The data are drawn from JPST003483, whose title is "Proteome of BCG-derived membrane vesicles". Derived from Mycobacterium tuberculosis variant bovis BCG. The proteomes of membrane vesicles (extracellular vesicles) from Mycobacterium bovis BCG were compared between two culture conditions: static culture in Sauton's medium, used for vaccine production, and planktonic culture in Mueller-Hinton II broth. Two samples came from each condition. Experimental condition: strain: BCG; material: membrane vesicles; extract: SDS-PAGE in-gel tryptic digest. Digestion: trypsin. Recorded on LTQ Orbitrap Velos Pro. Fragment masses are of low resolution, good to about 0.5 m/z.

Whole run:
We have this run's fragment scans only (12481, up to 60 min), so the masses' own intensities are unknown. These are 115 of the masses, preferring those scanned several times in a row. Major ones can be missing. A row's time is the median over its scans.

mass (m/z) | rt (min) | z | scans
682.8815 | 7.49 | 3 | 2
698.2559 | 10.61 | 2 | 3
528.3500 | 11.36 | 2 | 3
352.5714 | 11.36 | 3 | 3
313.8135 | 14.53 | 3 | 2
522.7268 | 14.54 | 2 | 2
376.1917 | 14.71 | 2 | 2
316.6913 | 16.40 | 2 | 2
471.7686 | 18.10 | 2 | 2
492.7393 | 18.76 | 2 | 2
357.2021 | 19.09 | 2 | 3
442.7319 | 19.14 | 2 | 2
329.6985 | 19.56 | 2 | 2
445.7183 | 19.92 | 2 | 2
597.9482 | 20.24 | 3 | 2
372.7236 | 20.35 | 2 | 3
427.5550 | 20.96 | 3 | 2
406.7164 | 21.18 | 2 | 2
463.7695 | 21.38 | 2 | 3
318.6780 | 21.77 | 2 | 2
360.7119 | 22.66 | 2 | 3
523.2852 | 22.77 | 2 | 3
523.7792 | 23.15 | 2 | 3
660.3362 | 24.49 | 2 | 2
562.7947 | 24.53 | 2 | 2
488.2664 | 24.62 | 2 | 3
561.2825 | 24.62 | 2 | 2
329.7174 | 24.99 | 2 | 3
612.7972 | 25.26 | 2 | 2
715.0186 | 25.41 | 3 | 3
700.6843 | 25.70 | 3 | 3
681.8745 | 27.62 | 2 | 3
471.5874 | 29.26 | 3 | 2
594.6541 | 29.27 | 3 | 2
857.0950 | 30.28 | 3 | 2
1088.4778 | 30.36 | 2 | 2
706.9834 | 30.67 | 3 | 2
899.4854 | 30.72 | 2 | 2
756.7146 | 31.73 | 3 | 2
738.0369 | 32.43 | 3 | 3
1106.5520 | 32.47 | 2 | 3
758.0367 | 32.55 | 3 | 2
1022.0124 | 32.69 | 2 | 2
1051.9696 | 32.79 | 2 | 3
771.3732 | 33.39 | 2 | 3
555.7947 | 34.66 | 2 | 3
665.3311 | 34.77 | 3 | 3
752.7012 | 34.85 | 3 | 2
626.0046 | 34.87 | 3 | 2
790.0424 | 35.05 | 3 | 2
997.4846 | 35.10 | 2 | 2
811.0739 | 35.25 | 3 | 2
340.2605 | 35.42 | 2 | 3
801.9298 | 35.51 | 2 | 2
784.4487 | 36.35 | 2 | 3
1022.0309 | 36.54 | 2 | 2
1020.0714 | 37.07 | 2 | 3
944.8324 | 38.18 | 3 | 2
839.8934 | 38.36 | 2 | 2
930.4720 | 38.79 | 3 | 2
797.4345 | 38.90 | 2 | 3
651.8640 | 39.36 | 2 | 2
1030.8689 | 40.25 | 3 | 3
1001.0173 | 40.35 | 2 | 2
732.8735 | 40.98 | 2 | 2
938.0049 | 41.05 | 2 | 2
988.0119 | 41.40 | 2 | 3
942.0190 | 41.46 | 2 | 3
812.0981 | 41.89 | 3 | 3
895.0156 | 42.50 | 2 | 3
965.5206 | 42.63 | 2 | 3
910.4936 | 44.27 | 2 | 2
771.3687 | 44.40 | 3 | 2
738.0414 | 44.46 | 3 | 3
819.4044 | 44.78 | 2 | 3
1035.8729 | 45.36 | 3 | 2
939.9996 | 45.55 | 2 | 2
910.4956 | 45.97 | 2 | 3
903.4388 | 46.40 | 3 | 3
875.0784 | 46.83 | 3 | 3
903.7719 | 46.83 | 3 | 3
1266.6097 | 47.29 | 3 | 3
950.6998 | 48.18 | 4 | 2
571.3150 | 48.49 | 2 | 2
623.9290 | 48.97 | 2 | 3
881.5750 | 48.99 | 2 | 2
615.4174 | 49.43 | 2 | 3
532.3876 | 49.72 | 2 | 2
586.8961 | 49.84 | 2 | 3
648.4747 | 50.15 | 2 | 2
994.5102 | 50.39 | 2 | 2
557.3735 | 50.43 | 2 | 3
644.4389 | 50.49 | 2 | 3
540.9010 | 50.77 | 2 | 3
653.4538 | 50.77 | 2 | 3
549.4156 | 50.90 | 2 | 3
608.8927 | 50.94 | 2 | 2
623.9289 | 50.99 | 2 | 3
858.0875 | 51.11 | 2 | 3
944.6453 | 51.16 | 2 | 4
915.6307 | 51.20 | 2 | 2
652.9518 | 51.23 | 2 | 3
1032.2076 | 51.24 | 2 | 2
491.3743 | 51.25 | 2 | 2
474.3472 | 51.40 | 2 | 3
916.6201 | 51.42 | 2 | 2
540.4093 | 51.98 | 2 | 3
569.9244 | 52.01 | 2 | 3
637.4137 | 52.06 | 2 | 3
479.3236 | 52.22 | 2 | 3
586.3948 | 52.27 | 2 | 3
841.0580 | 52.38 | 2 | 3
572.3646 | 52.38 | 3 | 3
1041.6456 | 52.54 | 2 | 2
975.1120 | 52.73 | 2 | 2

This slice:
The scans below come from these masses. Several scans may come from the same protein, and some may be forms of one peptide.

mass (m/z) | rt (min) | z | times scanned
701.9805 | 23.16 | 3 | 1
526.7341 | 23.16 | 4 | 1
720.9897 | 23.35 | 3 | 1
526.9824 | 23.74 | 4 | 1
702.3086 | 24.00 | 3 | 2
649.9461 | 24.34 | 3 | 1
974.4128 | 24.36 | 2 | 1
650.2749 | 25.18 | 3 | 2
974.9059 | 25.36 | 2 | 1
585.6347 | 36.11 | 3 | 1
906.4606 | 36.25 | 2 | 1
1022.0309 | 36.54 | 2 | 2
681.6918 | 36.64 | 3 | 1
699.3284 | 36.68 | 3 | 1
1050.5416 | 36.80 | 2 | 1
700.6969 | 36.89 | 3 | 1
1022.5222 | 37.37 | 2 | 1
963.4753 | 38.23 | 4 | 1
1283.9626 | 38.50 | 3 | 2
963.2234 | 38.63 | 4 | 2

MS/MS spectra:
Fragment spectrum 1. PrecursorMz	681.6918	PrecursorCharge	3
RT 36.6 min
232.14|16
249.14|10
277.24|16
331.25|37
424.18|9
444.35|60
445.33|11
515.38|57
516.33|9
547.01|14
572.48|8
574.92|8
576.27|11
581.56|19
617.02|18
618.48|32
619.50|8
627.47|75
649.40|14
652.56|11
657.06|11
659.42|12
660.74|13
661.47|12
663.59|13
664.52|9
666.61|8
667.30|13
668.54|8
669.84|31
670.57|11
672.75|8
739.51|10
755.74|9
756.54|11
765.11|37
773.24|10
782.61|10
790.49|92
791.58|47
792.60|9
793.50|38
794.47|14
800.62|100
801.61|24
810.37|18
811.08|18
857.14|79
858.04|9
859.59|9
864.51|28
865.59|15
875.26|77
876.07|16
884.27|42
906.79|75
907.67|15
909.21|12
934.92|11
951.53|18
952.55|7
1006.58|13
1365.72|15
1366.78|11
Peak annotations: {"y2": 232.14, "y3": 331.25, "y4": 444.35, "y5": 515.38, "y7": 793.50, "y8": 864.51, "y9": 951.53, "y12(2+)": 627.47, "y16(2+)": 810.37, "y17(2+)": 884.27, "b2": 277.24, "b3": 424.18, "b7": 790.49, "b10(2+)": 547.01, "b13": 1365.72, "b14(2+)": 765.11, "b15(2+)": 800.62, "b16(2+)": 857.14, "b17(2+)": 906.79, "b18(2+)": 934.92, "y6-NH3": 661.47, "y11-H2O(2+)": 574.92, "y12-H2O(2+)": 618.48, "b6-H2O": 659.42, "b8-H2O": 859.59, "b11-H2O(2+)": 581.56, "b12-H2O(2+)": 617.02, "a2": 249.14, "a6": 649.40, "y4 13C": 445.33, "y5 13C": 516.33, "b7 13C": 791.58, "y7 13C": 794.47, "y8 13C": 865.59, "y9 13C": 952.55}
Possible peptides:
  IYFGPVISNTSADYAIVGR - near certain, 99%
Protein: UPF0182 protein Rv3193c (Rv3193c, P9WFL3)

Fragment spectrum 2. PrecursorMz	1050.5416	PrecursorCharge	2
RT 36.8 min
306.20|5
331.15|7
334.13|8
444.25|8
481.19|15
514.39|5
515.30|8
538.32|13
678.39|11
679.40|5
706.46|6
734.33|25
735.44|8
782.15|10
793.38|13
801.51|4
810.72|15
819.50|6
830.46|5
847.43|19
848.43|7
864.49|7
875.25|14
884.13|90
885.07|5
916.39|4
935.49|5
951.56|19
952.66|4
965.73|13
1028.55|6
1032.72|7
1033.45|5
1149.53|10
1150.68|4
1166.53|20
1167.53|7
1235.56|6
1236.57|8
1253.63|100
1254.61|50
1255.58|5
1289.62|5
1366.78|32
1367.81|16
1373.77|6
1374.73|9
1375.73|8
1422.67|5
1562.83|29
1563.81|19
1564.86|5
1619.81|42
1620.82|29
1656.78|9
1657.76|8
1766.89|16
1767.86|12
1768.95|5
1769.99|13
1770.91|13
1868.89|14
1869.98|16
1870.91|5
Against scan 1, this peptide measures about 57.02 Da heavier. Shared peaks include scan 1's y3, y4, y5, y7, y8, y9, y16(2+) and y17(2+). Moved by the same mass: scan 1's b2 to 334.13, b3 to 481.19, b7 to 847.43, b13 to 1422.67.
Peak annotations: {"y3": 331.15, "y4": 444.25, "y5": 515.30, "y6": 678.39, "y7": 793.38, "y8": 864.49, "y9": 951.56, "y11": 1166.53, "y12": 1253.63, "y13": 1366.78, "y15": 1562.83, "y15(2+)": 782.15, "y16": 1619.81, "y16(2+)": 810.72, "y17": 1766.89, "y17(2+)": 884.13, "y18(2+)": 965.73, "b2": 334.13, "b3": 481.19, "b4": 538.32, "b6": 734.33, "b7": 847.43, "b10": 1149.53, "b11": 1236.57, "b13": 1422.67, "b15": 1656.78, "b16": 1769.99, "b17": 1868.89, "y12-H2O": 1235.56, "y16-H2O(2+)": 801.51, "b7-NH3": 830.46, "b8-H2O": 916.39, "b12-H2O": 1289.62, "a2": 306.20, "a6": 706.46, "a7": 819.50, "y6 13C": 679.40, "b6 13C": 735.44, "b7 13C": 848.43, "y9 13C": 952.66, "b10 13C": 1150.68, "y11 13C": 1167.53, "y12 13C": 1254.61, "y13 13C": 1367.81, "y15 13C": 1563.81, "y16 13C": 1620.82, "b15 13C": 1657.76, "y17 13C": 1767.86, "b16 13C": 1770.91, "b17 13C": 1869.98}
Possible peptides:
  (+57.02)-IYFGPVISNTSADYAIVGR - very likely, 85%
  another sequence or form - long shot, 15%
Protein: UPF0182 protein Rv3193c (Rv3193c, P9WFL3)

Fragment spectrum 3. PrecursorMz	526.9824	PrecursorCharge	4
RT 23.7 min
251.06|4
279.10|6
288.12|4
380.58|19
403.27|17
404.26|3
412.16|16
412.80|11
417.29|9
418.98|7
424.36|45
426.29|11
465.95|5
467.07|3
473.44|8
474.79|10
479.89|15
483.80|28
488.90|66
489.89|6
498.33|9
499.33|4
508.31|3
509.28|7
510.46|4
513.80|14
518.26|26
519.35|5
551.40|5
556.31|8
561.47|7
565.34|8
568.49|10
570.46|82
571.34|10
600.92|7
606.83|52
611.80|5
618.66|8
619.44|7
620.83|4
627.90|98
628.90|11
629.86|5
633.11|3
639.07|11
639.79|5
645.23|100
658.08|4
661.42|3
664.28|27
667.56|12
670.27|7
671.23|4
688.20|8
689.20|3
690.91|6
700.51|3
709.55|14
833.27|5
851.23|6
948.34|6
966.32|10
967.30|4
Peak annotations: {"y7(2+)": 424.36, "y8(2+)": 488.90, "y9(2+)": 570.46, "y9(3+)": 380.58, "y10(2+)": 627.90, "y11(2+)": 709.55, "y13(3+)": 568.49, "y14(3+)": 606.83, "y15(3+)": 645.23, "y16(3+)": 664.28, "b3": 288.12, "b4": 403.27, "b6": 688.20, "b7(2+)": 426.29, "b8": 966.32, "b8(2+)": 483.80, "b9(2+)": 565.34, "y8-H2O(2+)": 479.89, "b6-H2O": 670.27, "b7-H2O": 833.27, "b8-H2O": 948.34, "b8-H2O(2+)": 474.79, "b9-H2O(2+)": 556.31, "b6 13C": 689.20, "b8 13C": 967.30}
Possible peptides:
  N(+0.98)GDDREYDYETNIDTKR - very likely, 95%
Protein: UPF0182 protein Rv3193c (Rv3193c, P9WFL3)

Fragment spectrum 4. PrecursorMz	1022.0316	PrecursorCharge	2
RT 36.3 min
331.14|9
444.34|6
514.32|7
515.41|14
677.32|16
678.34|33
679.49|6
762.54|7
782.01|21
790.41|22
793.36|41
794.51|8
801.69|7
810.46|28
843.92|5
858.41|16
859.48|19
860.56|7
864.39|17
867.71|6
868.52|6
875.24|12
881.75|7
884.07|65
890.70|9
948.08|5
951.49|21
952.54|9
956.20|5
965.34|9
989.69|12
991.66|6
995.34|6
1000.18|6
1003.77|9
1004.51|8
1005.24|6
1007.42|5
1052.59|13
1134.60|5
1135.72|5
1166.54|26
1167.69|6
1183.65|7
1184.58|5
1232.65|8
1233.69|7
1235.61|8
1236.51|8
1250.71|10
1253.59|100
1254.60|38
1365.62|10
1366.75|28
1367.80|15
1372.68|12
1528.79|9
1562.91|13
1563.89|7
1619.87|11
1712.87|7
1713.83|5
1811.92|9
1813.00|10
The same neutral mass as scan 1, in a different charge state and at about the same time. The peaks in common include that scan's y3, y4, y5, y7, y8, y9, y16(2+) and y17(2+).
Peak annotations: {"y3": 331.14, "y4": 444.34, "y5": 515.41, "y6": 678.34, "y7": 793.36, "y8": 864.39, "y9": 951.49, "y10": 1052.59, "y11": 1166.54, "y12": 1253.59, "y13": 1366.75, "y15": 1562.91, "y15(2+)": 782.01, "y16": 1619.87, "y16(2+)": 810.46, "y17(2+)": 884.07, "y18(2+)": 965.34, "b6": 677.32, "b7": 790.41, "b9": 991.66, "b12": 1250.71, "b13": 1365.62, "b14": 1528.79, "b16": 1712.87, "b17": 1811.92, "y12-H2O": 1235.61, "b8-H2O": 859.48, "b12-H2O": 1232.65, "a7": 762.54, "y6 13C": 679.49, "y7 13C": 794.51, "b8-H2O 13C": 860.56, "y9 13C": 952.54, "y11 13C": 1167.69, "y12-H2O 13C": 1236.51, "y12 13C": 1254.60, "y13 13C": 1367.80, "y15 13C": 1563.89, "b16 13C": 1713.83, "b17 13C": 1813.00}
Possible peptides:
  IYFGPVISNTSADYAIVGR - near certain, 99%
Protein: UPF0182 protein Rv3193c (Rv3193c, P9WFL3)

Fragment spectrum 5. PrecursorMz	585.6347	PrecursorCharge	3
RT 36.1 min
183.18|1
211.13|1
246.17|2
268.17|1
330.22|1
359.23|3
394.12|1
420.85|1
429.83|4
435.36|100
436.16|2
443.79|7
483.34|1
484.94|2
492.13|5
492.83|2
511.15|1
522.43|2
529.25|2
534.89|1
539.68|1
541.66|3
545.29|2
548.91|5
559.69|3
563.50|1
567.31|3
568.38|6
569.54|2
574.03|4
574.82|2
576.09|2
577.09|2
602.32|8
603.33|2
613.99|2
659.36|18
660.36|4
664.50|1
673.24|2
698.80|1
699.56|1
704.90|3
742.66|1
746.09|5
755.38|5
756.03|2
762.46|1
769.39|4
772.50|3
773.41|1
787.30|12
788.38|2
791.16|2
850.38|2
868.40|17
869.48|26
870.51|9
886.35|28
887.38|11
Peak annotations: {"y2": 246.17, "y3": 359.23, "y4": 545.29, "y5": 602.32, "y6": 659.36, "y7": 772.50, "y8": 869.48, "y8(2+)": 435.36, "y9(2+)": 484.94, "y15(2+)": 746.09, "b4": 529.25, "b8": 787.30, "b9": 886.35, "b9(2+)": 443.79, "b11(2+)": 548.91, "b8-H2O": 769.39, "b9-H2O": 868.40, "y5 13C": 603.33, "y6 13C": 660.36, "y7 13C": 773.41, "b8 13C": 788.38, "y8 13C": 870.51, "b9 13C": 887.38}
Possible peptides:
  YTYTGSGGVPLGGWLAR - near certain, 99%
Protein: UPF0182 protein Rv3193c (Rv3193c, P9WFL3)

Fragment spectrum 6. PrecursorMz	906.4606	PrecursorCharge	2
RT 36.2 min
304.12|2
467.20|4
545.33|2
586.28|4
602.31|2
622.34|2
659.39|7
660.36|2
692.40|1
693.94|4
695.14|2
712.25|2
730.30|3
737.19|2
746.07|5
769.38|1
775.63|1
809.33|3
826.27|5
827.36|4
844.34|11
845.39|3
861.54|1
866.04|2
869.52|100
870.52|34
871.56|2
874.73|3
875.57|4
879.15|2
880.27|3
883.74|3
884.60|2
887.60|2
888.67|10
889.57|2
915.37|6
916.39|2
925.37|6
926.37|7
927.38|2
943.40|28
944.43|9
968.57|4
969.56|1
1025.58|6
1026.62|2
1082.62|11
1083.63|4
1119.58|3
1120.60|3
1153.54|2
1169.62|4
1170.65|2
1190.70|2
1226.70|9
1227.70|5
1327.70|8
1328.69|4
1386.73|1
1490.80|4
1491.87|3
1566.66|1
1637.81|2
Compared with scan 5, the neutral mass is about 57.02 Da heavier. The peaks in common include scan 5's y4, y5, y6, y8 and y15(2+). Shifted by that mass: that scan's b4 to 586.28, b8 to 844.34, b9 to 943.40.
Peak annotations: {"y4": 545.33, "y5": 602.31, "y6": 659.39, "y8": 869.52, "y9": 968.57, "y10": 1025.58, "y11": 1082.62, "y12": 1169.62, "y13": 1226.70, "y14": 1327.70, "y15": 1490.80, "y15(2+)": 746.07, "b4": 586.28, "b6": 730.30, "b8": 844.34, "b9": 943.40, "b11": 1153.54, "b16": 1637.81, "b2-H2O": 304.12, "b3-H2O": 467.20, "b6-H2O": 712.25, "b8-H2O": 826.27, "b9-H2O": 925.37, "b9-NH3": 926.37, "a9": 915.37, "y6 13C": 660.36, "b8 13C": 845.39, "y8 13C": 870.52, "b9-NH3 13C": 927.38, "b9 13C": 944.43, "y9 13C": 969.56, "y10 13C": 1026.62, "y11 13C": 1083.63, "y12 13C": 1170.65, "y13 13C": 1227.70, "y14 13C": 1328.69, "y15 13C": 1491.87}
Possible peptides:
  (+57.02)-YTYTGSGGVPLGGWLAR - likely, 65%
  another sequence or form - long shot, 35%
Protein: UPF0182 protein Rv3193c (Rv3193c, P9WFL3), if the peptide is right

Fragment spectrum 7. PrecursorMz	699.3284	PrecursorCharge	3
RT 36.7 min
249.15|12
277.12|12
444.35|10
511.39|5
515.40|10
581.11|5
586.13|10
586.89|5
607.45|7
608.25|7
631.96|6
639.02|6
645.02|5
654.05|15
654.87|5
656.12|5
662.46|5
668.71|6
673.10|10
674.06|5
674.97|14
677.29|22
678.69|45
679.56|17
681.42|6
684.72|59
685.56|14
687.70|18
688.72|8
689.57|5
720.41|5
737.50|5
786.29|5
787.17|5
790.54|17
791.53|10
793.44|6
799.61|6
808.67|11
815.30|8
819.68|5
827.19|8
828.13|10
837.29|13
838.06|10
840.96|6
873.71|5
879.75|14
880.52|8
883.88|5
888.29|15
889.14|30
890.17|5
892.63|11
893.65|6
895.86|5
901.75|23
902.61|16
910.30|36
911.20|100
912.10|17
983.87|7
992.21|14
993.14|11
Against scan 2, this peptide measures about 4.11 Da lighter. Shared peaks include that scan's y4, y5 and y6. Shifted by that mass, divided by the ion's charge: that scan's y16(2+) to 808.67 (y15(2+) here).
Peak annotations: {"y4": 444.35, "y5": 515.40, "y6": 678.69, "y12(2+)": 654.05, "y15(2+)": 808.67, "y16(2+)": 837.29, "y17(2+)": 910.30, "y18(2+)": 992.21, "b2": 277.12, "b6": 677.29, "b7": 790.54, "a2": 249.15, "y6 13C": 679.56}
Possible peptides:
  IYFGPVISNTSADYAIVGR plus an iron(III) ion in place of three protons (+52.911 Da), site not determined - very likely, 90%
Protein: UPF0182 protein Rv3193c (Rv3193c, P9WFL3)

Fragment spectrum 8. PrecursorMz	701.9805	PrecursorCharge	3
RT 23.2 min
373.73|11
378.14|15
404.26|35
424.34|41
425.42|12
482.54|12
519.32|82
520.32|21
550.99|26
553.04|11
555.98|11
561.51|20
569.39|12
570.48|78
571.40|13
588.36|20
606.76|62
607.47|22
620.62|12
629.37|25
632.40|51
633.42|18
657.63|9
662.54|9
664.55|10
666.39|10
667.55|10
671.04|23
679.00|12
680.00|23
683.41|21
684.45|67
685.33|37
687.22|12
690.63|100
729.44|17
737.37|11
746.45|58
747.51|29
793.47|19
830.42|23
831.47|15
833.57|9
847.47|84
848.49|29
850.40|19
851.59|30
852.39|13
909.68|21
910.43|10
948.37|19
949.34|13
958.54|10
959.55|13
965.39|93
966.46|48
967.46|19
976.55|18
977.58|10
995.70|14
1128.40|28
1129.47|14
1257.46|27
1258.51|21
Relative to scan 3, this peptide measures about 0.98 Da lighter. The peaks in common include that scan's y7(2+), y9(2+) and y14(3+).
Peak annotations: {"y3": 404.26, "y4": 519.32, "y5": 632.40, "y6": 746.45, "y6(2+)": 373.73, "y7": 847.47, "y7(2+)": 424.34, "y8": 976.55, "y9(2+)": 570.48, "y14(2+)": 909.68, "y14(3+)": 606.76, "y16(2+)": 995.70, "b6": 687.22, "b7": 850.40, "b9": 1128.40, "b10": 1257.46, "b10(2+)": 629.37, "b11(2+)": 680.00, "b13(2+)": 793.47, "y6-NH3": 729.44, "y7-NH3": 830.42, "b8 or b16(2+)": 965.39, "y4 13C": 520.32, "y5 13C": 633.42, "y6 13C": 747.51, "y7-NH3 13C": 831.47, "y7 13C": 848.49, "y8 13C": 977.58, "b9 13C": 1129.47, "b10 13C": 1258.51}
Possible peptides:
  NGDDREYDYETNIDTKR - near certain, 99%
Protein: UPF0182 protein Rv3193c (Rv3193c, P9WFL3)

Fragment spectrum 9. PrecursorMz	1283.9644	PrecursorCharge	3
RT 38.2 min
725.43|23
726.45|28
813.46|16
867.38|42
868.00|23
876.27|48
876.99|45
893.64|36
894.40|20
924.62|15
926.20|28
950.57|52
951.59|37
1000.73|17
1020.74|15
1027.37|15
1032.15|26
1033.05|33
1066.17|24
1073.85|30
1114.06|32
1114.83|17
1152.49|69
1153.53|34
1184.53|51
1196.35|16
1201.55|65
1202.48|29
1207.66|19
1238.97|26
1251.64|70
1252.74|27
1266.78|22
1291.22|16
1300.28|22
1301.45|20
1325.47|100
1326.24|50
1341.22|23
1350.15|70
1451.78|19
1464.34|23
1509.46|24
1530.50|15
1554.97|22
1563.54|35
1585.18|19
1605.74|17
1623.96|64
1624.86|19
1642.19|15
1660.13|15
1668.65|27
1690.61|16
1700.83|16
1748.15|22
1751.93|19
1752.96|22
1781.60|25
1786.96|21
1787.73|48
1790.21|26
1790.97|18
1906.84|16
Peak annotations: {"y6": 725.43, "y8": 893.64, "y9": 950.57, "y11": 1152.49, "y12": 1251.64, "y14": 1451.78, "y14(2+)": 726.45, "y16": 1623.96, "y18": 1751.93, "y19(2+)": 926.20, "y26(2+)": 1325.47, "y31(2+)": 1585.18, "y32(2+)": 1642.19, "y33(2+)": 1690.61, "y34(2+)": 1748.15, "b9": 924.62, "b12": 1201.55, "b17": 1786.96, "b19(2+)": 1000.73, "b22(2+)": 1114.06, "b26(2+)": 1300.28, "b27(2+)": 1350.15, "b32(2+)": 1563.54, "b34(2+)": 1668.65, "b36(2+)": 1790.21, "y16-H2O": 1605.74, "b12-NH3": 1184.53, "b26-H2O(2+)": 1291.22, "y9 13C": 951.59, "y11 13C": 1153.53, "b12 13C": 1202.48, "y12 13C": 1252.74, "y16 13C": 1624.86, "y18 13C": 1752.96}
Possible peptides:
  GIANDPNQNGGYPEFLVNVVGAN(+0.98)GTVVSDGPAPLDQPR - likely, 80%
  another sequence or form - long shot, 20%
Protein: UPF0182 protein Rv3193c (Rv3193c, P9WFL3), if the peptide is right

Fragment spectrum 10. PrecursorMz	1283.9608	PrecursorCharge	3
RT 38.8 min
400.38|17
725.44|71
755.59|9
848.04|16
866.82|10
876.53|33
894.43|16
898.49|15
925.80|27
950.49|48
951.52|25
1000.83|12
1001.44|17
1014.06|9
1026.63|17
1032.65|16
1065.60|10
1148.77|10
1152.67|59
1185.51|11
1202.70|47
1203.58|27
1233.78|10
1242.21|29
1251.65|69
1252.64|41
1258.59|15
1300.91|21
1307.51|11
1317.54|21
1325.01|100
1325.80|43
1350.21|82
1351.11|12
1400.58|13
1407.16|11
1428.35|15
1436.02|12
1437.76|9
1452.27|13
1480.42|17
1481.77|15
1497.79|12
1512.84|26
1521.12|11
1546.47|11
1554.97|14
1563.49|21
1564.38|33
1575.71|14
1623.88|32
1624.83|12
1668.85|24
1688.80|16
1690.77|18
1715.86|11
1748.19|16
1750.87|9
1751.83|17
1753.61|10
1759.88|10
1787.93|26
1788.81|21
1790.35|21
Peak annotations: {"y3": 400.38, "y6": 725.44, "y9": 950.49, "y10": 1065.60, "y11": 1152.67, "y12": 1251.65, "y18": 1750.87, "y19(2+)": 925.80, "y26(2+)": 1325.01, "y30(2+)": 1521.12, "y33(2+)": 1690.77, "y34(2+)": 1748.19, "b12": 1202.70, "b15": 1575.71, "b16": 1688.80, "b17": 1787.93, "b19(2+)": 1001.44, "b32(2+)": 1563.49, "b36(2+)": 1790.35, "y12-H2O": 1233.78, "b12-NH3": 1185.51, "a17": 1759.88, "y9 13C": 951.52, "b12 13C": 1203.58, "y12 13C": 1252.64, "b17 13C": 1788.81}
Possible peptides:
  GIANDPNQN(+0.98)GGYPEFLVNVVGANGTVVSDGPAPLDQPR - toss-up, 60%
  GIANDPN(+0.98)QNGGYPEFLVNVVGANGTVVSDGPAPLDQPR - long shot, 5%
  GIAN(+0.98)DPNQNGGYPEFLVNVVGANGTVVSDGPAPLDQPR - long shot, 5%
  another sequence or form - long shot, 30%
Protein: UPF0182 protein Rv3193c (Rv3193c, P9WFL3), if the peptide is right

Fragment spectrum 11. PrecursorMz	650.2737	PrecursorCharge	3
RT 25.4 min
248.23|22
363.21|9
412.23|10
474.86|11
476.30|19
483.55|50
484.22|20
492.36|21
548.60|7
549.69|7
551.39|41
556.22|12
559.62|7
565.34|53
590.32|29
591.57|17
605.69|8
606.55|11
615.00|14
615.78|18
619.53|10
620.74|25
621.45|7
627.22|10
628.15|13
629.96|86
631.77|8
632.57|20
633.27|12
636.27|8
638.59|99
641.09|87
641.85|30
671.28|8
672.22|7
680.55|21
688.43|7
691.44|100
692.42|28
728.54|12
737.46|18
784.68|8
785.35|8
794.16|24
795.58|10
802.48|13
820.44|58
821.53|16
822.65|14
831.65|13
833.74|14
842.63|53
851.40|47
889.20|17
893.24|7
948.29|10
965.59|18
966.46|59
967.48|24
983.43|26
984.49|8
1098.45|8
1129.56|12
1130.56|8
Compared with scan 3, the neutral mass is about 156.10 Da lighter. Recurring here: scan 3's b6, b8 and b9(2+). Shifted by that mass, divided by the ion's charge: scan 3's y9(2+) to 492.36 (y8(2+) here), y11(2+) to 631.77 (y10(2+) here).
Peak annotations: {"y2": 248.23, "y3": 363.21, "y4": 476.30, "y5": 590.32, "y6": 691.44, "y7": 820.44, "y8": 983.43, "y8(2+)": 492.36, "y9": 1098.45, "y10(2+)": 631.77, "y13(2+)": 831.65, "y14(2+)": 889.20, "b6": 688.43, "b8": 966.46, "b9": 1129.56, "b9(2+)": 565.34, "b10(2+)": 629.96, "b11(2+)": 680.55, "b12(2+)": 737.46, "b13(2+)": 794.16, "y7-H2O": 802.48, "b8-H2O(2+)": 474.86, "b9-H2O(2+)": 556.22, "b10-H2O(2+)": 620.74, "b12-H2O(2+)": 728.54, "b8(2+) or y8-H2O(2+)": 483.55, "b6-NH3 or b11-H2O(2+)": 671.28, "b7 or b14(2+)": 851.40, "y6 13C": 692.42, "y7 13C": 821.53, "b8 13C": 967.48, "y8 13C": 984.49, "b9 13C": 1130.56}
Possible peptides:
  N(+0.98)GDDREYDYETNIDTK - likely, 80%
  another sequence or form - long shot, 20%
Protein: UPF0182 protein Rv3193c (Rv3193c, P9WFL3), if the peptide is right

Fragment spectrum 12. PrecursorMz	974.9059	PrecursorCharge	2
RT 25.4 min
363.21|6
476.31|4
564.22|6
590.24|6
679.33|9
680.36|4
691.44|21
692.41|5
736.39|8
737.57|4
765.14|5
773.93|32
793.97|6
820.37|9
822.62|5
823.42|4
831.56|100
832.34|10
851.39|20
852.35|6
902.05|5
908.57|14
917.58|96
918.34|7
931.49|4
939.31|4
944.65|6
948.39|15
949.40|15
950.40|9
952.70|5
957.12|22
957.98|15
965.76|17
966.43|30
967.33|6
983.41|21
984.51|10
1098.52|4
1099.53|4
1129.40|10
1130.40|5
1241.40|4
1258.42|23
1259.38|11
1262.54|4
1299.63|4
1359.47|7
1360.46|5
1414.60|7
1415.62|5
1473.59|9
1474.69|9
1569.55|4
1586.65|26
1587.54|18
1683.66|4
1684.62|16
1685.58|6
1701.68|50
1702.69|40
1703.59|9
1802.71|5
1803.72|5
Peak annotations: {"y3": 363.21, "y4": 476.31, "y5": 590.24, "y6": 691.44, "y7": 820.37, "y8": 983.41, "y9": 1098.52, "y12(2+)": 773.93, "y13(2+)": 831.56, "y15(2+)": 917.58, "b7": 851.39, "b9": 1129.40, "b10": 1258.42, "b11": 1359.47, "b12": 1473.59, "b13": 1586.65, "b14": 1701.68, "b15": 1802.71, "y15-H2O(2+)": 908.57, "b8-H2O": 948.39, "b8-NH3": 949.40, "b10-NH3": 1241.40, "b13-NH3": 1569.55, "b14-H2O": 1683.66, "b14-NH3": 1684.62, "parent-H2O(2+)": 965.76, "y6 13C": 692.41, "b7 13C": 852.35, "b8-NH3 13C": 950.40, "y8 13C": 984.51, "y9 13C": 1099.53, "b9 13C": 1130.40, "b10 13C": 1259.38, "b11 13C": 1360.46, "b12 13C": 1474.69, "b13 13C": 1587.54, "b14-NH3 13C": 1685.58, "b14 13C": 1702.69, "b15 13C": 1803.72}
Possible peptides:
  N(+0.98)GDDREYDYETNIDTK - very likely, 95%
Protein: UPF0182 protein Rv3193c (Rv3193c, P9WFL3)

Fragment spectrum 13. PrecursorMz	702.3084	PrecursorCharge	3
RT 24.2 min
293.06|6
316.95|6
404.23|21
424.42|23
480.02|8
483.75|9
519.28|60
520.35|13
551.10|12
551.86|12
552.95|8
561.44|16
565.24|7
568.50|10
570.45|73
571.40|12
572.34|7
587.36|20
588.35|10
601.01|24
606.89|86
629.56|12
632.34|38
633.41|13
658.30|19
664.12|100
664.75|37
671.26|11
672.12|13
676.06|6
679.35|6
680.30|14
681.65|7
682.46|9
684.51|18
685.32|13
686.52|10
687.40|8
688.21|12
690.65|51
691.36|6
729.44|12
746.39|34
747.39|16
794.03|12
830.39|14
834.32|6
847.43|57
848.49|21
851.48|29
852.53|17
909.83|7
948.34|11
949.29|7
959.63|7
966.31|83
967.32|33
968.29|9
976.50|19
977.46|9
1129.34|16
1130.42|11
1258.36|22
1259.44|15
Peak annotations: {"y3": 404.23, "y4": 519.28, "y5": 632.34, "y5(2+)": 316.95, "y6": 746.39, "y7": 847.43, "y7(2+)": 424.42, "y8": 976.50, "y9(2+)": 570.45, "y13(3+)": 568.50, "y14(2+)": 909.83, "y14(3+)": 606.89, "y16(3+)": 664.12, "b6": 688.21, "b8": 966.31, "b8(2+)": 483.75, "b9": 1129.34, "b9(2+)": 565.24, "b10": 1258.36, "b10(2+)": 629.56, "b11(2+)": 680.30, "b13(2+)": 794.03, "b14(2+)": 851.48, "y7-NH3": 830.39, "y9-H2O(2+)": 561.44, "b7-NH3": 834.32, "b8-H2O": 948.34, "b11-H2O(2+) or b6-NH3": 671.26, "y4 13C": 520.35, "y5 13C": 633.41, "y6 13C": 747.39, "y7 13C": 848.49, "b8 13C": 967.32, "y8 13C": 977.46, "b9 13C": 1130.42, "b10 13C": 1259.44}
Possible peptides:
  N(+0.98)GDDREYDYETNIDTKR - toss-up, 40%
  another sequence or form - toss-up, 60%
Protein: UPF0182 protein Rv3193c (Rv3193c, P9WFL3), if the peptide is right

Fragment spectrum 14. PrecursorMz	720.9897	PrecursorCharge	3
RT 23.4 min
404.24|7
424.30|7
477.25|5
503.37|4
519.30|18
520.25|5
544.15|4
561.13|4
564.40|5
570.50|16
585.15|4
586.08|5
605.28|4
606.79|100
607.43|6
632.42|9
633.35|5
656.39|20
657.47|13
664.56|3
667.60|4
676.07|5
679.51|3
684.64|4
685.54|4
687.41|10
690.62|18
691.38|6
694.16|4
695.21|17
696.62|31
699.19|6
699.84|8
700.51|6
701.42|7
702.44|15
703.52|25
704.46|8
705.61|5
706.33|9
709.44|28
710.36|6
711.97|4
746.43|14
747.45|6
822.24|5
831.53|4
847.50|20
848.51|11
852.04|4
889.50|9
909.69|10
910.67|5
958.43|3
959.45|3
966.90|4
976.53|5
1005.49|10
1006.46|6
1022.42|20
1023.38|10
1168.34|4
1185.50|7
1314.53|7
Relative to scan 8, this peptide measures about 57.03 Da heavier. Recurring here: that scan's y5, y6, y7, y7(2+), y8, y9(2+), y14(2+) and y14(3+). Shifted by that mass: scan 8's b9 to 1185.50, b10 to 1314.53.
Peak annotations: {"y3": 404.24, "y4": 519.30, "y5": 632.42, "y6": 746.43, "y7": 847.50, "y7(2+)": 424.30, "y8": 976.53, "y9(2+)": 570.50, "y11(2+)": 709.44, "y13(2+)": 852.04, "y14(2+)": 909.69, "y14(3+)": 606.79, "y15(2+)": 966.90, "b8": 1022.42, "b9": 1185.50, "b10": 1314.53, "y4 13C": 520.25, "y6 13C": 747.45, "y7 13C": 848.51, "b8 13C": 1023.38}
Possible peptides:
  (+57.02)-NGDDREYDYETNIDTKR - likely, 70%
  another sequence or form - long shot, 30%
Protein: UPF0182 protein Rv3193c (Rv3193c, P9WFL3), if the peptide is right

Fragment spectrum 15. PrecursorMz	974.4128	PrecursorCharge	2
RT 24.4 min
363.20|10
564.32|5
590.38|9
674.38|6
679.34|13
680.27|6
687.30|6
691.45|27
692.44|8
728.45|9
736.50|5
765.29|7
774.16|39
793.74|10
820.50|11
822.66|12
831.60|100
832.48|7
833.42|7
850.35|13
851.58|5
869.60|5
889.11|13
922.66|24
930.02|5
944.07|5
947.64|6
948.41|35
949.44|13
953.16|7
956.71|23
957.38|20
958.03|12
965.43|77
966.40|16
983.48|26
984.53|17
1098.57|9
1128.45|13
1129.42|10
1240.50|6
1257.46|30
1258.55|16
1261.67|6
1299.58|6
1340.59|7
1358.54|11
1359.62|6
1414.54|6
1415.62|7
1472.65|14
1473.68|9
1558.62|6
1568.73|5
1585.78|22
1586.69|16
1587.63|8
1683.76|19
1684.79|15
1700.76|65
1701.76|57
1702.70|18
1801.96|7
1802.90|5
Relative to scan 12, the neutral mass is about 0.99 Da lighter. Recurring here: scan 12's y3, y5, y6, y7, y8, y9, y12(2+) and y13(2+).
Peak annotations: {"y3": 363.20, "y5": 590.38, "y6": 691.45, "y7": 820.50, "y8": 983.48, "y9": 1098.57, "y10": 1261.67, "y12(2+)": 774.16, "y13(2+)": 831.60, "y14(2+)": 889.11, "b6": 687.30, "b7": 850.35, "b9": 1128.45, "b10": 1257.46, "b11": 1358.54, "b12": 1472.65, "b13": 1585.78, "b14": 1700.76, "b15": 1801.96, "y6-NH3": 674.38, "y13-H2O(2+)": 822.66, "b7-NH3": 833.42, "b8-NH3": 948.41, "b10-NH3": 1240.50, "b11-H2O": 1340.59, "b13-NH3": 1568.73, "b14-NH3": 1683.76, "y6 13C": 692.44, "b8-NH3 13C": 949.44, "y8 13C": 984.53, "b9 13C": 1129.42, "b10 13C": 1258.55, "b11 13C": 1359.62, "b12 13C": 1473.68, "b13 13C": 1586.69, "b14-NH3 13C": 1684.79, "b14 13C": 1701.76, "b15 13C": 1802.90}
Possible peptides:
  NGDDREYDYETNIDTK - near certain, 99%
Protein: UPF0182 protein Rv3193c (Rv3193c, P9WFL3)

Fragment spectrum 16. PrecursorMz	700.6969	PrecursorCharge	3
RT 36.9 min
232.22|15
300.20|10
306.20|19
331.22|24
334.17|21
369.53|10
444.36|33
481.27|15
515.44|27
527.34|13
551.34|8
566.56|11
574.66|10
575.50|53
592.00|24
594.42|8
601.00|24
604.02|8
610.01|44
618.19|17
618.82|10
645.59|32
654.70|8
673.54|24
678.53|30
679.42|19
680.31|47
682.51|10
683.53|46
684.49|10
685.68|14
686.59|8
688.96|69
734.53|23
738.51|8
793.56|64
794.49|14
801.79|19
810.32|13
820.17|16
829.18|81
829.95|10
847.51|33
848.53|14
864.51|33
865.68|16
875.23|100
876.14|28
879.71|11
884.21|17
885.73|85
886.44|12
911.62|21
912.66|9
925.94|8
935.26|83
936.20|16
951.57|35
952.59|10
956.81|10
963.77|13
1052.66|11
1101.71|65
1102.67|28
Same neutral mass as scan 2, at another charge and at about the same time. Shared peaks include scan 2's b7, y3, y4, y5, y6, y8, y9 and y17(2+).
Peak annotations: {"y2": 232.22, "y3": 331.22, "y4": 444.36, "y5": 515.44, "y6": 678.53, "y8": 864.51, "y9": 951.57, "y10": 1052.66, "y17(2+)": 884.21, "b2": 334.17, "b3": 481.27, "b6": 734.53, "b7": 847.51, "b10(2+)": 575.50, "b12(2+)": 654.70, "b15(2+)": 829.18, "b16(2+)": 885.73, "b17(2+)": 935.26, "b18(2+)": 963.77, "b10-H2O(2+)": 566.56, "b11-H2O(2+)": 610.01, "b12-H2O(2+)": 645.59, "b15-H2O(2+)": 820.17, "a2": 306.20, "y7 or b14(2+)": 793.56, "b7 13C": 848.53, "y8 13C": 865.68, "y9 13C": 952.59}
Possible peptides:
  (+57.02)-IYFGPVISNTSADYAIVGR - likely, 65%
  another sequence or form - long shot, 35%
Protein: UPF0182 protein Rv3193c (Rv3193c, P9WFL3), if the peptide is right

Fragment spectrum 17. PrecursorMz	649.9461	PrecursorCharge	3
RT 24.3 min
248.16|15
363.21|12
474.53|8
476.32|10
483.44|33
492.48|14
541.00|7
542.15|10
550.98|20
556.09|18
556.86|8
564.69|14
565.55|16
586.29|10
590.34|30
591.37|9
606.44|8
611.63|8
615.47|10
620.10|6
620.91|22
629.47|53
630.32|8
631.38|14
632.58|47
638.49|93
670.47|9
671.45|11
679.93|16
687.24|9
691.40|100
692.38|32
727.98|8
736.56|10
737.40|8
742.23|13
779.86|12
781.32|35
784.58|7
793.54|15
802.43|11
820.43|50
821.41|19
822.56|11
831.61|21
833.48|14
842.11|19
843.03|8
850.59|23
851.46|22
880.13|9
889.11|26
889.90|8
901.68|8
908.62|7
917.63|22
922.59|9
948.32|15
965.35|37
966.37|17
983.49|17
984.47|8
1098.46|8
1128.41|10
The same neutral mass as scan 15, at another charge and at about the same time. The peaks in common include scan 15's y3, y5, y6, y7, y8, y9, y13(2+) and y14(2+).
Peak annotations: {"y2": 248.16, "y3": 363.21, "y4": 476.32, "y5": 590.34, "y6": 691.40, "y7": 820.43, "y8": 983.49, "y8(2+)": 492.48, "y9": 1098.46, "y10(2+)": 631.38, "y13(2+)": 831.61, "y14(2+)": 889.11, "y15(2+)": 917.63, "b6": 687.24, "b8": 965.35, "b8(2+)": 483.44, "b9": 1128.41, "b9(2+)": 564.69, "b10(2+)": 629.47, "b11(2+)": 679.93, "b13(2+)": 793.54, "b15(2+)": 901.68, "y7-H2O": 802.43, "y9-H2O(2+)": 541.00, "y15-H2O(2+)": 908.62, "b10-H2O(2+)": 620.10, "b12-H2O(2+)": 727.98, "b13-H2O(2+)": 784.58, "y5 13C": 591.37, "y6 13C": 692.38, "y7 13C": 821.41, "b8 13C": 966.37, "y8 13C": 984.47}
Possible peptides:
  NGDDREYDYETNIDTK - near certain, 99%
Protein: UPF0182 protein Rv3193c (Rv3193c, P9WFL3)

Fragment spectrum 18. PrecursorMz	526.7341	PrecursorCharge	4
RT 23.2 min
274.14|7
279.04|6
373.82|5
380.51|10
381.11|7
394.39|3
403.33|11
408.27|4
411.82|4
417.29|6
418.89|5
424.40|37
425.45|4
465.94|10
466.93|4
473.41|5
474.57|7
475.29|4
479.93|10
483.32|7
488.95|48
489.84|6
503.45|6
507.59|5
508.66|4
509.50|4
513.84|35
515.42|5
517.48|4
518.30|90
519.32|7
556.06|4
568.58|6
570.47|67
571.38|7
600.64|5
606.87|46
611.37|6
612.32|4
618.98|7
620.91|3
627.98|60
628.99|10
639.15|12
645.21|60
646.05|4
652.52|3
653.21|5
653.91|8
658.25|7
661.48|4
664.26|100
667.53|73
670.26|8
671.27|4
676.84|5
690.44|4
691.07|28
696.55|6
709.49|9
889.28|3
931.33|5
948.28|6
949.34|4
The same neutral mass as scan 8, in a different charge state and at about the same time. Shared peaks include scan 8's y7(2+), y9(2+) and y14(3+).
Peak annotations: {"y7(2+)": 424.40, "y8(2+)": 488.95, "y9(2+)": 570.47, "y9(3+)": 380.51, "y10(2+)": 627.98, "y11(2+)": 709.49, "y14(3+)": 606.87, "y15(3+)": 645.21, "y16(3+)": 664.26, "y8-H2O(2+)": 479.93, "y15-H2O(3+)": 639.15, "b6-NH3": 670.26, "b6-NH3 13C": 671.27}
Possible peptides:
  NGDDREYDYETNIDTKR - near certain, 99%
Protein: UPF0182 protein Rv3193c (Rv3193c, P9WFL3)

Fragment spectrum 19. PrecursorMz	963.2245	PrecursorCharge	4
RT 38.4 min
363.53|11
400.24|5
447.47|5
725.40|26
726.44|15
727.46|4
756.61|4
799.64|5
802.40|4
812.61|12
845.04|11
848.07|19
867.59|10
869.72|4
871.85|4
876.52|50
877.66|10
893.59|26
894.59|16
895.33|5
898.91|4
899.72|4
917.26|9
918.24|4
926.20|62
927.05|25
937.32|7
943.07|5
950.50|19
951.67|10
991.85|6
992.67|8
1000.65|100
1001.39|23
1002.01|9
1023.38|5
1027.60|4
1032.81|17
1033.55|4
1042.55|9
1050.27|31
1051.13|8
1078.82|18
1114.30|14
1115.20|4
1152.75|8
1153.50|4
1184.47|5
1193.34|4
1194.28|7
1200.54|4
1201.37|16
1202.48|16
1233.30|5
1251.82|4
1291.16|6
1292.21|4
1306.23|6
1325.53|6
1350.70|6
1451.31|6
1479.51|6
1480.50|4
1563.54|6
Peak annotations: {"y3": 400.24, "y6": 725.40, "y6(2+)": 363.53, "y8": 893.59, "y8(2+)": 447.47, "y9": 950.50, "y11": 1152.75, "y12": 1251.82, "y13": 1350.70, "y16(2+)": 812.61, "y17(2+)": 848.07, "y19(2+)": 926.20, "y21(2+)": 1032.81, "b12": 1201.37, "b19(2+)": 1000.65, "b20(2+)": 1050.27, "b21(2+)": 1078.82, "b22(2+)": 1114.30, "b32(2+)": 1563.54, "b12-NH3": 1184.47, "b26-H2O(2+)": 1291.16, "y18(2+) or y8-NH3": 876.52, "y19-H2O(2+) or y19-NH3(2+)": 917.26, "y6 13C": 726.44, "y8 13C": 894.59, "y9 13C": 951.67}
Possible peptides:
  GIANDPNQNGGYPEFLVNVVGAN(+0.98)GTVVSDGPAPLDQPR - likely, 80%
  another sequence or form - long shot, 20%
Protein: UPF0182 protein Rv3193c (Rv3193c, P9WFL3), if the peptide is right

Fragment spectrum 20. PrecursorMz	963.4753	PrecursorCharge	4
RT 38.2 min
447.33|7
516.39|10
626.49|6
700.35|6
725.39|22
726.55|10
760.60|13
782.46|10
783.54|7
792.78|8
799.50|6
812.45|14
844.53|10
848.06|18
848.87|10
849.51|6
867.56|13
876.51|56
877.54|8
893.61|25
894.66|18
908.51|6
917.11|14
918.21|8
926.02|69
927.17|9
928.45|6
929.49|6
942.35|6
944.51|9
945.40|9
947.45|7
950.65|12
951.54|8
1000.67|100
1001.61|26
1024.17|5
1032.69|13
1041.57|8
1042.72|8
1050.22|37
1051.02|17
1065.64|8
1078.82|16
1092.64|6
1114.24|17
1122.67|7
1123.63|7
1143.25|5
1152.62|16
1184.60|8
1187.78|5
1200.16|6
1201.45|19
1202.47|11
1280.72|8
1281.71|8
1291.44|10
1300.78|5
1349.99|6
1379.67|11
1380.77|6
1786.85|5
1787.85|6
Peak annotations: {"y6": 725.39, "y8": 893.61, "y8(2+)": 447.33, "y9": 950.65, "y10": 1065.64, "y11": 1152.62, "y12(2+)": 626.49, "y16(2+)": 812.45, "y17(2+)": 848.06, "y19(2+)": 926.02, "y21(2+)": 1032.69, "b12": 1201.45, "b16(2+)": 844.53, "b17": 1786.85, "b19(2+)": 1000.67, "b20(2+)": 1050.22, "b21(2+)": 1078.82, "b22(2+)": 1114.24, "b24(2+)": 1200.16, "b27(2+)": 1349.99, "y19-H2O(2+)": 917.11, "b12-NH3": 1184.60, "b13-H2O": 1280.72, "b26-H2O(2+)": 1291.44, "a8": 782.46, "y18(2+) or y8-NH3": 876.51, "y6 13C": 726.55, "y8 13C": 894.66, "y9 13C": 951.54, "b12 13C": 1202.47, "b13-H2O 13C": 1281.71, "b17 13C": 1787.85}
Possible peptides:
  GIANDPNQNGGYPEFLVNVVGAN(+0.98)GTVVSDGPAPLDQPR with an M+1 precursor - very likely, 90%
Protein: UPF0182 protein Rv3193c (Rv3193c, P9WFL3)

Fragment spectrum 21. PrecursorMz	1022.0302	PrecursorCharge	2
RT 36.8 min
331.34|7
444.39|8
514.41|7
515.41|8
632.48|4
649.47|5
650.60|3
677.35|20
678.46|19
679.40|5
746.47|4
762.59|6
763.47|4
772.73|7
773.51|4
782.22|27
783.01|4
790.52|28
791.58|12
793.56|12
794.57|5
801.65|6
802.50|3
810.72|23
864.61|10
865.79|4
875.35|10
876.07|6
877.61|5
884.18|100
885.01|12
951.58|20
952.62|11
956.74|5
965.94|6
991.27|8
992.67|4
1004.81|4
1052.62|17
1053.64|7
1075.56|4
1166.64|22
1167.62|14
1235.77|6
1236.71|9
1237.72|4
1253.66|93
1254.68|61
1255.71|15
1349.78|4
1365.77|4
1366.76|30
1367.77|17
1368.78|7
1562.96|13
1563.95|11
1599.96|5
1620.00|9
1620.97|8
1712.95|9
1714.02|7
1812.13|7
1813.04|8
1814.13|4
The same precursor as scan 4. Recurring here: that scan's y11, y12, y13, y15, y15(2+), y16, y16(2+) and y17(2+).
Peak annotations: {"y3": 331.34, "y4": 444.39, "y5": 515.41, "y6": 678.46, "y7": 793.56, "y8": 864.61, "y9": 951.58, "y10": 1052.62, "y11": 1166.64, "y12": 1253.66, "y13": 1366.76, "y15": 1562.96, "y15(2+)": 782.22, "y16": 1620.00, "y16(2+)": 810.72, "y17(2+)": 884.18, "b6": 677.35, "b7": 790.52, "b8": 877.61, "b13": 1365.77, "b15": 1599.96, "b16": 1712.95, "b17": 1812.13, "y12-H2O": 1235.77, "y12-NH3": 1236.71, "y13-NH3": 1349.78, "y16-H2O(2+)": 801.65, "y18-H2O(2+)": 956.74, "b10-NH3": 1075.56, "a6": 649.47, "a7": 762.59, "y6 13C": 679.40, "b7 13C": 791.58, "y7 13C": 794.57, "y8 13C": 865.79, "y9 13C": 952.62, "y10 13C": 1053.64, "y11 13C": 1167.62, "y12-NH3 13C": 1237.72, "y12 13C": 1254.68, "y13 13C": 1367.77, "y15 13C": 1563.95, "y16 13C": 1620.97, "b16 13C": 1714.02, "b17 13C": 1813.04}
Possible peptides:
  IYFGPVISNTSADYAIVGR - near certain, 99%
Protein: UPF0182 protein Rv3193c (Rv3193c, P9WFL3)

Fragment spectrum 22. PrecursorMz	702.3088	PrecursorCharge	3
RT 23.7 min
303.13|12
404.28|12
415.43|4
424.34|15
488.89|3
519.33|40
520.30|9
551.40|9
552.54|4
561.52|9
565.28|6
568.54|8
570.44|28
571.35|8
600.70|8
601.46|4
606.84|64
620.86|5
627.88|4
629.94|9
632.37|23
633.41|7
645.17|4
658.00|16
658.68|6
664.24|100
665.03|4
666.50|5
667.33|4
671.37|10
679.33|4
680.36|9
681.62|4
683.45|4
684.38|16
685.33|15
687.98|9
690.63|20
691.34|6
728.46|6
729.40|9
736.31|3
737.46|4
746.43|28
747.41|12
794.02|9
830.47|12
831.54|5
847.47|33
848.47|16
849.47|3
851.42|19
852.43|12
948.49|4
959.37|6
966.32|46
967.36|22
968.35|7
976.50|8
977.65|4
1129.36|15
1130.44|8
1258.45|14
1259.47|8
Same neutral mass as scan 3, in a different charge state and at about the same time. Recurring here: that scan's b9(2+), y7(2+), y8(2+), y9(2+), y10(2+), y13(3+), y14(3+) and y16(3+).
Peak annotations: {"y2": 303.13, "y3": 404.28, "y4": 519.33, "y5": 632.37, "y6": 746.43, "y7": 847.47, "y7(2+)": 424.34, "y8": 976.50, "y8(2+)": 488.89, "y9(2+)": 570.44, "y10(2+)": 627.88, "y13(3+)": 568.54, "y14(3+)": 606.84, "y16(3+)": 664.24, "b8": 966.32, "b9": 1129.36, "b9(2+)": 565.28, "b10": 1258.45, "b10(2+)": 629.94, "b11(2+)": 680.36, "b12(2+)": 737.46, "b13(2+)": 794.02, "y6-NH3": 729.40, "y7-NH3": 830.47, "y9-H2O(2+)": 561.52, "b10-H2O(2+)": 620.86, "b7 or b14(2+)": 851.42, "y4 13C": 520.30, "y5 13C": 633.41, "y6 13C": 747.41, "y7-NH3 13C": 831.54, "y7 13C": 848.47, "b8 13C": 967.36, "y8 13C": 977.65, "b9 13C": 1130.44, "b10 13C": 1259.47}
Possible peptides:
  N(+0.98)GDDREYDYETNIDTKR - toss-up, 60%
  another sequence or form - toss-up, 40%
Protein: UPF0182 protein Rv3193c (Rv3193c, P9WFL3), if the peptide is right

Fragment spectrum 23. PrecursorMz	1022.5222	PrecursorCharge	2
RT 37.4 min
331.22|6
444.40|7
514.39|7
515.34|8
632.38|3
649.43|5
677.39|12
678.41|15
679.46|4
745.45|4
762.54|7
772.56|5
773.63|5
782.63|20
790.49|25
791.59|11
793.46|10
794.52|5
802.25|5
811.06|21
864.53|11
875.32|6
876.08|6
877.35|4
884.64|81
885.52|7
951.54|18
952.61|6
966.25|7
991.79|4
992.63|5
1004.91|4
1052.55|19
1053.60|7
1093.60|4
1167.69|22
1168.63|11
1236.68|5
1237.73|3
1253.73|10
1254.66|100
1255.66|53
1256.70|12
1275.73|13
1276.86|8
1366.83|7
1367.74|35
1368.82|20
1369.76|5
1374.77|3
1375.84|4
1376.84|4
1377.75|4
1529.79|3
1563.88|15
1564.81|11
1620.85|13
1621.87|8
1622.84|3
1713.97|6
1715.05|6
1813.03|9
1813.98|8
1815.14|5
Relative to scan 1, this peptide measures about 0.98 Da heavier. Recurring here: that scan's b7, y3, y4, y5, y7, y8, y9 and y17(2+).
Peak annotations: {"y3": 331.22, "y4": 444.40, "y5": 515.34, "y6": 678.41, "y7": 793.46, "y8": 864.53, "y9": 951.54, "y10": 1052.55, "y11": 1167.69, "y12": 1254.66, "y13": 1367.74, "y15": 1563.88, "y15(2+)": 782.63, "y16": 1620.85, "y16(2+)": 811.06, "y17(2+)": 884.64, "y18(2+)": 966.25, "b6": 677.39, "b7": 790.49, "b9": 992.63, "b10": 1093.60, "b13": 1366.83, "b14": 1529.79, "b16": 1713.97, "b17": 1813.03, "y12-H2O": 1236.68, "b7-H2O": 772.56, "a6": 649.43, "a7": 762.54, "y6 13C": 679.46, "b7 13C": 791.59, "y7 13C": 794.52, "y9 13C": 952.61, "y10 13C": 1053.60, "y11 13C": 1168.63, "y12-H2O 13C": 1237.73, "y12 13C": 1255.66, "y13 13C": 1368.82, "y15 13C": 1564.81, "y16 13C": 1621.87, "b16 13C": 1715.05, "b17 13C": 1813.98}
Possible peptides:
  IYFGPVISN(+0.98)TSADYAIVGR - near certain, 99%
Protein: UPF0182 protein Rv3193c (Rv3193c, P9WFL3)

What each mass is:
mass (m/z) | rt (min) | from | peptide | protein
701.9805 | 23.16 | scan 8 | NGDDREYDYETNIDTKR | Rv3193c
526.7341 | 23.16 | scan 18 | NGDDREYDYETNIDTKR | Rv3193c
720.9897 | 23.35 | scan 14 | (+57.02)-NGDDREYDYETNIDTKR (uncertain) | Rv3193c, if the peptide is right
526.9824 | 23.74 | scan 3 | N(+0.98)GDDREYDYETNIDTKR | Rv3193c
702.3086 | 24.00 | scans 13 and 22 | N(+0.98)GDDREYDYETNIDTKR (uncertain) | Rv3193c, if the peptide is right
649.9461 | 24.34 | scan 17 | NGDDREYDYETNIDTK | Rv3193c
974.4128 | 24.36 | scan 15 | NGDDREYDYETNIDTK | Rv3193c
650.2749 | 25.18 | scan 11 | N(+0.98)GDDREYDYETNIDTK (uncertain) | Rv3193c, if the peptide is right
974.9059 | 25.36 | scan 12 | N(+0.98)GDDREYDYETNIDTK | Rv3193c
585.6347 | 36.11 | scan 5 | YTYTGSGGVPLGGWLAR | Rv3193c
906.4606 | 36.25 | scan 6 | (+57.02)-YTYTGSGGVPLGGWLAR (uncertain) | Rv3193c, if the peptide is right
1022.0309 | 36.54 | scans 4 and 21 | IYFGPVISNTSADYAIVGR | Rv3193c
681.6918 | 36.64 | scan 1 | IYFGPVISNTSADYAIVGR | Rv3193c
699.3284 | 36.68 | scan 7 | IYFGPVISNTSADYAIVGR + an iron(III) ion in place of three protons (+52.911 Da) (site open) | Rv3193c
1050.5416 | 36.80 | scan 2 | (+57.02)-IYFGPVISNTSADYAIVGR | Rv3193c
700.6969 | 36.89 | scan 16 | (+57.02)-IYFGPVISNTSADYAIVGR (uncertain) | Rv3193c, if the peptide is right
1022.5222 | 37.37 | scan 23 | IYFGPVISN(+0.98)TSADYAIVGR | Rv3193c
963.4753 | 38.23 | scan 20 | GIANDPNQNGGYPEFLVNVVGAN(+0.98)GTVVSDGPAPLDQPR with an M+1 precursor | Rv3193c
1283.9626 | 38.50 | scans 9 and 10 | GIANDPNQNGGYPEFLVNVVGAN(+0.98)GTVVSDGPAPLDQPR (uncertain) | Rv3193c, if the peptide is right
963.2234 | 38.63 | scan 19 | GIANDPNQNGGYPEFLVNVVGAN(+0.98)GTVVSDGPAPLDQPR (uncertain) | Rv3193c, if the peptide is right

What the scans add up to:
- Scans 1, 2, 3, 4, 5, 7, 8, 12, 15, 17, 18, 20, 21 and 23: 5 peptides of UPF0182 protein Rv3193c (Rv3193c, P9WFL3). These scans cover residues 453-543 of its 992 residues. Scans 6, 9, 10, 11, 13, 14, 16, 19 and 22 may belong here too.